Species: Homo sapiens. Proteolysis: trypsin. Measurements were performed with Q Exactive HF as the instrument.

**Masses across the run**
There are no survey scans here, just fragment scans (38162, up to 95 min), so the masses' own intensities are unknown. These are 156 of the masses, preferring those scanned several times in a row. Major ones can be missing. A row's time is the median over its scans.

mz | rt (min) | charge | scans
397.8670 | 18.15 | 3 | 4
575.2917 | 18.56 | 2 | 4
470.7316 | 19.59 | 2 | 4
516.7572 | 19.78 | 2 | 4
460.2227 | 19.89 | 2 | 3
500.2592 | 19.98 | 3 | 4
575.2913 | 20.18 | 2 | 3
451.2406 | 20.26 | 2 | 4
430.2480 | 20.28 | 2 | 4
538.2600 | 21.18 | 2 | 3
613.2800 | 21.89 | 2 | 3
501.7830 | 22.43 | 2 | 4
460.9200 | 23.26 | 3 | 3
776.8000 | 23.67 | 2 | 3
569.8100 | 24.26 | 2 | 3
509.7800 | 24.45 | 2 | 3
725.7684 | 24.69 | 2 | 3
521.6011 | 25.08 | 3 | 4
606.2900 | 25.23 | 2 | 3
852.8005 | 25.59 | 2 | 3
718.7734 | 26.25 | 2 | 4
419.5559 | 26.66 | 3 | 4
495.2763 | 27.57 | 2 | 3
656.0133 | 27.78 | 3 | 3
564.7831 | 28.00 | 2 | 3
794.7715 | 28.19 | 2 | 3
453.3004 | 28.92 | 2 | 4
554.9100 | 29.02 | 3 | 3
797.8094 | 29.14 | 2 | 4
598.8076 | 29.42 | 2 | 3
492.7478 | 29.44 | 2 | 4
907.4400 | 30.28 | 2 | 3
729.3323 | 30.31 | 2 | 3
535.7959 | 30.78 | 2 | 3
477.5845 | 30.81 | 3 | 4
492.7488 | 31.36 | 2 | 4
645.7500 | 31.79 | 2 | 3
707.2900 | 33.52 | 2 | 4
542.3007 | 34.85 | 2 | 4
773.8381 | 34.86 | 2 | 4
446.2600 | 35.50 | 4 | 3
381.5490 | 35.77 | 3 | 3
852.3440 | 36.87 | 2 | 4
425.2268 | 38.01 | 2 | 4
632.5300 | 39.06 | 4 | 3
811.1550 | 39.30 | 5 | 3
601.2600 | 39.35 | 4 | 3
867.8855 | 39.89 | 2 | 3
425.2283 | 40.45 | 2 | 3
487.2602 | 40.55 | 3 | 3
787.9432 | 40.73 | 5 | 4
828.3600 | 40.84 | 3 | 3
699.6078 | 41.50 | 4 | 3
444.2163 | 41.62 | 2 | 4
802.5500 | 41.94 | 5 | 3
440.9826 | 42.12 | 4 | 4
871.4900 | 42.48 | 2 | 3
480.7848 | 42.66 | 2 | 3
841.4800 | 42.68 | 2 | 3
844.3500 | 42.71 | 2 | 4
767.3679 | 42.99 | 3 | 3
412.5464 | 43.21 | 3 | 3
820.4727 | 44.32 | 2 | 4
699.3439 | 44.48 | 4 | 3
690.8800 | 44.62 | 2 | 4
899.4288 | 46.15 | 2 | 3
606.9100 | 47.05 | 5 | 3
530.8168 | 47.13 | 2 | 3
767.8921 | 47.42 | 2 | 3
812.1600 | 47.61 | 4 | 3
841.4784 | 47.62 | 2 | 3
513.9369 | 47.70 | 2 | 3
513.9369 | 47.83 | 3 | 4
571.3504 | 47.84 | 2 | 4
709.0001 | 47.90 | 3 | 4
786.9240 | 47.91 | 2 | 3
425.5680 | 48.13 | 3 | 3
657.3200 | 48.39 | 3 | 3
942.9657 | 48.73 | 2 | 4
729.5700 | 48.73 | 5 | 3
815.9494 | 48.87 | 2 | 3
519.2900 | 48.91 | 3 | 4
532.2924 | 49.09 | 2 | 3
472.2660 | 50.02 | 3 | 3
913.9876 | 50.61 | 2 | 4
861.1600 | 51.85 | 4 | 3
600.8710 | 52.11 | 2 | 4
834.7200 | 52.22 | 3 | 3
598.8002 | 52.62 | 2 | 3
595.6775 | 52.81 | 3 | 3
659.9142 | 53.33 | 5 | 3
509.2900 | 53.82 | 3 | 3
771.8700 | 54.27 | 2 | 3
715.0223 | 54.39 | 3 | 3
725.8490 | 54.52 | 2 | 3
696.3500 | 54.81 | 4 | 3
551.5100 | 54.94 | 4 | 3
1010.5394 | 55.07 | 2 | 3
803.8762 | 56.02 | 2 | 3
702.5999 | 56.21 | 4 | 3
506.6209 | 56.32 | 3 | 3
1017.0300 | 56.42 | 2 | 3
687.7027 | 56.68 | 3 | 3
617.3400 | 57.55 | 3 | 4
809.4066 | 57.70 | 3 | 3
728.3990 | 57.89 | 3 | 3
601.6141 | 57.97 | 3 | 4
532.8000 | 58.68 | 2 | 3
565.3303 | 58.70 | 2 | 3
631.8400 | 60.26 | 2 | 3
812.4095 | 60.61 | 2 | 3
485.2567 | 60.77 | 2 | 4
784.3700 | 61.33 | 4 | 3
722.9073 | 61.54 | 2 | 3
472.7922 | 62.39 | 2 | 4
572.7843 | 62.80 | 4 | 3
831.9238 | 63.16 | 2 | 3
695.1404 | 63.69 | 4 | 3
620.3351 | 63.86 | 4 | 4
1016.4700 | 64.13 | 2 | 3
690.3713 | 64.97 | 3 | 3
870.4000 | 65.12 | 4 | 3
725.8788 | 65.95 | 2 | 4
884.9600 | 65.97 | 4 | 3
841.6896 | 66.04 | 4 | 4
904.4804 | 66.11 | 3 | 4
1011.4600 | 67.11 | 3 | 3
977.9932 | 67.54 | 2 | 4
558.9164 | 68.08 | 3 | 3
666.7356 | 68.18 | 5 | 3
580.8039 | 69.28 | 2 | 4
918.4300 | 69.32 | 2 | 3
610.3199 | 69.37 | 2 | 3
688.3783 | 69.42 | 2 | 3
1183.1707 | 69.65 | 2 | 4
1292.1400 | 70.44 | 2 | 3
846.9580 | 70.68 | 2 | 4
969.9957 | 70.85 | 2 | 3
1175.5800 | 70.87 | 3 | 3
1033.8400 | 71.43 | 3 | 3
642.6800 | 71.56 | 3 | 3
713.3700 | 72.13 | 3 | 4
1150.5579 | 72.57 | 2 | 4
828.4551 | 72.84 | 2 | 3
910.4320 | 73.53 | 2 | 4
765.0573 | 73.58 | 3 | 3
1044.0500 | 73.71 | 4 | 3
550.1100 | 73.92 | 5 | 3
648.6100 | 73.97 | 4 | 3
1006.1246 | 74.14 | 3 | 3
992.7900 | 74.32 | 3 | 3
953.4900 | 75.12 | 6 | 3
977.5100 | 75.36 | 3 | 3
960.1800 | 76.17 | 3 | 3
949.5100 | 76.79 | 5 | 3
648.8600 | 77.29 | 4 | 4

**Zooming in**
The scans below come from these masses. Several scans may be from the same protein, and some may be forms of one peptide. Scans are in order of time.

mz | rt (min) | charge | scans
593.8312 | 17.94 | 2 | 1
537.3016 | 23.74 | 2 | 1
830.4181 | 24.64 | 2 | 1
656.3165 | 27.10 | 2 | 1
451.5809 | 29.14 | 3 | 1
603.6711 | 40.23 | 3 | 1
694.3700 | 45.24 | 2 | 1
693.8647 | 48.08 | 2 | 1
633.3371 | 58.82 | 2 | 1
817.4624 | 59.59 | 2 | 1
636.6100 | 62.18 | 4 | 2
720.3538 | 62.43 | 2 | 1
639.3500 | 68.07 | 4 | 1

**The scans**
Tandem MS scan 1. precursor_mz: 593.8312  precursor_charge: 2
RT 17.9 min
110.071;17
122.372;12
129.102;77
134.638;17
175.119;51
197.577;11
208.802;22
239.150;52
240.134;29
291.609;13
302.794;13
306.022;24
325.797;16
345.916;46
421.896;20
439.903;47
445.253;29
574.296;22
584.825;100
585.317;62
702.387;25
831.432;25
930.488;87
Top candidate: QKVEKEAQAR - 0.99
Protein: Plasmalemma vesicle-associated protein (PLVAP, Q9BX97)
Explained peaks: y1+ 175.119 | y4+ 445.253 | y5+ 574.296 | y6+ 702.387 | y7+ 831.432 | y8+ 930.488 | b2-H2O+ 239.150 | b2-NH3+ 240.134 | p-H2O++ 584.825 | p-NH3++ 585.317

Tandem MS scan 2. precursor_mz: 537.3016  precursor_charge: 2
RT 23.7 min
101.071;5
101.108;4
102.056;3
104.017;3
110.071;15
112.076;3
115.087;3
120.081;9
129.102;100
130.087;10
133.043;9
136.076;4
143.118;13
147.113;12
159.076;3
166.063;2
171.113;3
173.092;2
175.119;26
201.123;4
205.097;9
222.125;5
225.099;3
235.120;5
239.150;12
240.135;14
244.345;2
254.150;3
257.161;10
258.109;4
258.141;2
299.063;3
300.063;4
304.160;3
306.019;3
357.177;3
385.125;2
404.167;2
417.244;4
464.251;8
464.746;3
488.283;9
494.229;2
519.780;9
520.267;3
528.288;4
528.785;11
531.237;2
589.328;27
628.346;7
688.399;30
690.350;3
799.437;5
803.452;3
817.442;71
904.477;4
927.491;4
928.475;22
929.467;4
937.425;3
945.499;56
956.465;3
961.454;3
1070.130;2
Top candidate: KQEVTAIER - 0.99
Protein: Protein FAM114A2 (FAM114A2, Q9NRY5)
Explained peaks: y1+ 175.119 | y2+ 304.160 | y3+ 417.244 | y4+ 488.283 | y5+ 589.328 | y6+ 688.399 | y7+ 817.442 | y8+ 945.499 | b2+ 257.161 | y7-H2O+ 799.437 | y8-H2O+ 927.491 | y8-NH3+ 928.475 | y8-H2O++ 464.251 | b2-H2O+ 239.150 | b2-NH3+ 240.135 | a1+ 101.108 | p-NH3++ 528.785 | int TA 173.092 | int VT 201.123 | int QE 258.109 | int QEV 357.177 | Q immonium 101.071 | E immonium 102.056

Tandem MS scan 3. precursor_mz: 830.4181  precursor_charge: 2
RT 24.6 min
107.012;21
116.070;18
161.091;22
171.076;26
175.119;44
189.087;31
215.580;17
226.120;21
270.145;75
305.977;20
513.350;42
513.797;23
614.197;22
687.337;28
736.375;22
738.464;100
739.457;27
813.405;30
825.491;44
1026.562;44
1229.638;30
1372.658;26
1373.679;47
Top candidate: STVGSSDNSSPQPLKR - 0.90
Protein: Doublecortin domain-containing protein 2 (DCDC2, Q9UHG0)
Explained peaks: y1+ 175.119 | y4+ 513.350 | y6+ 738.464 | y7+ 825.491 | y9+ 1026.562 | y9++ 513.797 | y13+ 1372.658 | y14++ 736.375 | b2+ 189.087 | b2-H2O+ 171.076 | b3-H2O+ 270.145 | a2+ 161.091 | int PQ 226.120

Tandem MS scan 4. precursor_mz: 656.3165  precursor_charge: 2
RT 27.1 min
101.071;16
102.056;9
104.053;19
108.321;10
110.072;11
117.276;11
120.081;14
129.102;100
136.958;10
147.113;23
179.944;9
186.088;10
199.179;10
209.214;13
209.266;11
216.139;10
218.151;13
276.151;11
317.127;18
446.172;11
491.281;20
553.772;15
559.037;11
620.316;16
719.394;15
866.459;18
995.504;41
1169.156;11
Top candidate: MGQEFVESKEK - 0.99
Protein: Actin-binding protein WASF2 (WASF2, Q9Y6W5)
Explained peaks: y1+ 147.113 | y2+ 276.151 | y4+ 491.281 | y5+ 620.316 | y6+ 719.394 | y7+ 866.459 | y8+ 995.504 | b3+ 317.127 | b4+ 446.172 | y1-H2O+ 129.102 | y9-NH3++ 553.772 | int GQ 186.088 | Q immonium 101.071 | E immonium 102.056 | M immonium 104.053 | F immonium 120.081

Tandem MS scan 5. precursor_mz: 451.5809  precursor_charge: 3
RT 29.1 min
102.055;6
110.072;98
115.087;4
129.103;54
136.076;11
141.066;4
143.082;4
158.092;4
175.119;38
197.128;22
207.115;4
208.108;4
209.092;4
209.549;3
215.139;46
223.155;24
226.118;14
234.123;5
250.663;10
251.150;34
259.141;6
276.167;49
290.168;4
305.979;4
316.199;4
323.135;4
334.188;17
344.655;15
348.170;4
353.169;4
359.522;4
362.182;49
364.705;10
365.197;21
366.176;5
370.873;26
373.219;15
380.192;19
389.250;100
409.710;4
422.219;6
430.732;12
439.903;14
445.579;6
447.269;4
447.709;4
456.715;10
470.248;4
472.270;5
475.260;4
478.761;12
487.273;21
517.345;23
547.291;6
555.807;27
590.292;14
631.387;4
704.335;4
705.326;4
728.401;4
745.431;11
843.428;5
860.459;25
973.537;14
Top candidate: ELHLDNNKLTR - 0.99
Protein: Decorin (DCN, P07585)
Explained peaks: y1+ 175.119 | y2+ 276.167 | y3+ 389.250 | y4+ 517.345 | y5+ 631.387 | y5++ 316.199 | y6+ 745.431 | y6++ 373.219 | y7+ 860.459 | y7++ 430.732 | y8+ 973.537 | y8++ 487.273 | y9++ 555.807 | y9+++ 370.873 | b3+ 380.192 | y1-NH3+ 158.092 | y2-NH3+ 259.141 | y4-NH3++ 250.663 | y6-NH3+ 728.401 | y6-NH3++ 364.705 | y7-NH3+ 843.428 | y7-NH3++ 422.219 | y8-NH3++ 478.761 | y9-NH3++ 547.291 | b3-H2O+ 362.182 | b5-H2O+ 590.292 | b6-H2O+ 704.335 | b6-NH3+ 705.326 | a1+ 102.055 | a2+ 215.139 | p-H2O+++ 445.579 | int LH-CO 223.155 | int LH 251.150 | int HLD 366.176 | H immonium 110.072

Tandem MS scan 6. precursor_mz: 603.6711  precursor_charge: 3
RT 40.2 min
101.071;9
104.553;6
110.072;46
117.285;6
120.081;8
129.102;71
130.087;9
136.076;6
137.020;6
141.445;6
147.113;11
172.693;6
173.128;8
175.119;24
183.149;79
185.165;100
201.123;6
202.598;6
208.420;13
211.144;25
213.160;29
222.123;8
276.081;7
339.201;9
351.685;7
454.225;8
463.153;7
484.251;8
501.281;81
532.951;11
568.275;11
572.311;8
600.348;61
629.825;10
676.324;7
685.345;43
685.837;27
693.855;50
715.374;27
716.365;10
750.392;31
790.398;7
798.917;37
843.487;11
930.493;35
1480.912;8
Top candidate: VLPIQDNVSKDVPQTR - 0.90
Protein: Protein FAM114A2 (FAM114A2, Q9NRY5)
Explained peaks: y1+ 175.119 | y4+ 501.281 | y5+ 600.348 | y6+ 715.374 | y8+ 930.493 | y10++ 572.311 | y11++ 629.825 | y12++ 693.855 | y13++ 750.392 | y14++ 798.917 | y14+++ 532.951 | b2+ 213.160 | y4-NH3+ 484.251 | y12-NH3++ 685.345 | y14-NH3++ 790.398 | a2+ 185.165 | int LP-CO 183.149 | int LP 211.144 | int PIQ 339.201 | int PIQDN 568.275 | Q immonium 101.071

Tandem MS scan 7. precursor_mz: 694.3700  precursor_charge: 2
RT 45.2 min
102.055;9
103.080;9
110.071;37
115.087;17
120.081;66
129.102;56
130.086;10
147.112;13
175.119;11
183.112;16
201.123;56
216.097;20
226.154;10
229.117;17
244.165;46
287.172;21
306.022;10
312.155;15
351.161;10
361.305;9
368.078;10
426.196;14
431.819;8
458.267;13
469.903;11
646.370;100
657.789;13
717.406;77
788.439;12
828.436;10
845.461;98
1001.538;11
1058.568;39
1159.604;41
Top candidate: EVTGGVQAPFGAVR - 0.99
Protein: Doublecortin domain-containing protein 2 (DCDC2, Q9UHG0)
Explained peaks: y1+ 175.119 | y6+ 646.370 | y7+ 717.406 | y8+ 845.461 | y10+ 1001.538 | y11+ 1058.568 | y12+ 1159.604 | b2+ 229.117 | y8-NH3+ 828.436 | b3-H2O+ 312.155 | b5-H2O+ 426.196 | a1+ 102.055 | a2+ 201.123 | int TGG 216.097 | F immonium 120.081

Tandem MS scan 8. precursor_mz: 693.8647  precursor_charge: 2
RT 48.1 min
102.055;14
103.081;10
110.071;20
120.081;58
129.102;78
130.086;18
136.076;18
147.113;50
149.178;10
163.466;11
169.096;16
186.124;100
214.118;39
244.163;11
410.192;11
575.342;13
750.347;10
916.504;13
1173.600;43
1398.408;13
Top candidate: NVEQNNLSDLIK - 0.90
Protein: RNA N(6)-adenosine-methyltransferase METTL16 (METTL16, Q86W50)
Explained peaks: y1+ 147.113 | y5+ 575.342 | y8+ 916.504 | y10+ 1173.600 | b2+ 214.118 | y1-H2O+ 129.102 | y1-NH3+ 130.086 | a2+ 186.124 | E immonium 102.055

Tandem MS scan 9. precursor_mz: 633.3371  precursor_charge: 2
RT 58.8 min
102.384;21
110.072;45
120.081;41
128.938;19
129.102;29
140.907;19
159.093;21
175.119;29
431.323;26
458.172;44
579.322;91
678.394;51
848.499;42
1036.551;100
Top candidate: QTGMGLVGIFSR - 0.90
Protein: Solute carrier family 22 member 13 (SLC22A13, Q9Y226)
Explained peaks: y1+ 175.119 | y5+ 579.322 | y6+ 678.394 | y8+ 848.499 | b5-NH3+ 458.172 | F immonium 120.081

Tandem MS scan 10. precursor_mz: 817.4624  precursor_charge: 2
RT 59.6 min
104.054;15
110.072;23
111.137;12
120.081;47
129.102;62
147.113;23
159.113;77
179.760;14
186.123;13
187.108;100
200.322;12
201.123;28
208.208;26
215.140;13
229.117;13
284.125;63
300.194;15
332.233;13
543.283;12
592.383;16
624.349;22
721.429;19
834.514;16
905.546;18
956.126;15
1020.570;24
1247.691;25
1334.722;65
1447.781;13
Top candidate: SVISGGLDALEFIGKK - 0.99
Protein: Protein FAM114A2 (FAM114A2, Q9NRY5)
Explained peaks: y1+ 147.113 | y3+ 332.233 | y5+ 592.383 | y6+ 721.429 | y7+ 834.514 | y8+ 905.546 | y9+ 1020.570 | y12+ 1247.691 | y12++ 624.349 | y13+ 1334.722 | b2+ 187.108 | b3+ 300.194 | y1-H2O+ 129.102 | a2+ 159.113 | int GK 186.123 | int IS 201.123 | int LD 229.117 | F immonium 120.081

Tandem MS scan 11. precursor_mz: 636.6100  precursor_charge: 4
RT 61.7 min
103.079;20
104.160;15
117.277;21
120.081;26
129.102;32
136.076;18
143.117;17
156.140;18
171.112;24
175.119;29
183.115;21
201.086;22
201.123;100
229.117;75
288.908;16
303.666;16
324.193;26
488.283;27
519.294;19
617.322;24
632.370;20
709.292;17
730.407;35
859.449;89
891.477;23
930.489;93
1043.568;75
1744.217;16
Top candidate: unknown
Some peaks fit a peptide that may have been co-isolated: EVLAELEALER/2 at m/z 636.35, with y1+ 175.119 | b2+ 229.117 | y4+ 488.283 | y5+ 617.322 | y6+ 730.407 | y7+ 859.449 | y8+ 930.489 | y9+ 1043.568

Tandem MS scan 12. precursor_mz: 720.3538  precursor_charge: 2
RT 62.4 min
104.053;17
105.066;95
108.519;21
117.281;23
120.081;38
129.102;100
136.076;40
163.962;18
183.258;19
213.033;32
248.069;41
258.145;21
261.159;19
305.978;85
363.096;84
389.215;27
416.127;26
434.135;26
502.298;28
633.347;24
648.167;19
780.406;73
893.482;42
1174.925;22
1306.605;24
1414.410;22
Top candidate: SC[Carbamidomethyl]DALLFMLNQK - 0.99
Protein: Plasmalemma vesicle-associated protein (PLVAP, Q9BX97)
Explained peaks: y3+ 389.215 | y4+ 502.298 | y5+ 633.347 | y6+ 780.406 | y7+ 893.482 | b2+ 248.069 | b3+ 363.096 | b4+ 434.135 | y1-H2O+ 129.102 | y2-NH3+ 258.145 | b4-H2O+ 416.127 | int LF 261.159 | M immonium 104.053 | F immonium 120.081

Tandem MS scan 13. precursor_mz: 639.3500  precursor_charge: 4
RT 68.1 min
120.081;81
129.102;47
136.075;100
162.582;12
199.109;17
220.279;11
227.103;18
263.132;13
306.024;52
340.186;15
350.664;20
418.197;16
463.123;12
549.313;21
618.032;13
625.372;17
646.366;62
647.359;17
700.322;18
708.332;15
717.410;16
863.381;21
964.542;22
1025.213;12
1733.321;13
Top candidate: KVSSFEVFLKEVTGGVQAPFGAVR via the M+2 peak - 0.45; KVSSFEVFLKEVTGGVQ[Deamidated]APFGAVR via the M+1 peak - 0.15
Protein: Doublecortin domain-containing protein 2 (DCDC2, Q9UHG0), if the peptide is right
Explained peaks for the first candidate: y6+ 646.366 | y7+ 717.410 | b5+ 549.313 | F immonium 120.081

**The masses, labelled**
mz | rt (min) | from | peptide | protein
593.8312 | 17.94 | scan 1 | QKVEKEAQAR | PLVAP
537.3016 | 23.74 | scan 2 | KQEVTAIER | FAM114A2
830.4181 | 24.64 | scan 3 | STVGSSDNSSPQPLKR | DCDC2
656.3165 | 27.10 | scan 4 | MGQEFVESKEK | WASF2
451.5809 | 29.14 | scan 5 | ELHLDNNKLTR | DCN
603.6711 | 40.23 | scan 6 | VLPIQDNVSKDVPQTR | FAM114A2
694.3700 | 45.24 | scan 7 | EVTGGVQAPFGAVR | DCDC2
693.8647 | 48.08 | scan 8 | NVEQNNLSDLIK | METTL16
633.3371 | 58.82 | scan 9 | QTGMGLVGIFSR | SLC22A13
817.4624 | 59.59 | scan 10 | SVISGGLDALEFIGKK | FAM114A2
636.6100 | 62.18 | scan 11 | unlabelled | -
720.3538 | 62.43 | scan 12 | SC[Carbamidomethyl]DALLFMLNQK | PLVAP
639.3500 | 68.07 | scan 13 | KVSSFEVFLKEVTGGVQAPFGAVR via the M+2 peak (only a guess) | DCDC2, if the peptide is right

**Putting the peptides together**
- Scans 1 and 12: 2 peptides of Plasmalemma vesicle-associated protein (PLVAP, Q9BX97). These scans cover residues 153-164 and 323-332 of its 442 residues.
- Scans 2, 6 and 10: 3 peptides of Protein FAM114A2 (FAM114A2, Q9NRY5). These scans cover residues 66-81, 168-183 and 405-413 of its 505 residues.
- Scans 3 and 7: 2 peptides of Doublecortin domain-containing protein 2 (DCDC2, Q9UHG0). These scans cover residues 50-63 and 261-276 of its 476 residues. Scan 13 may belong here too.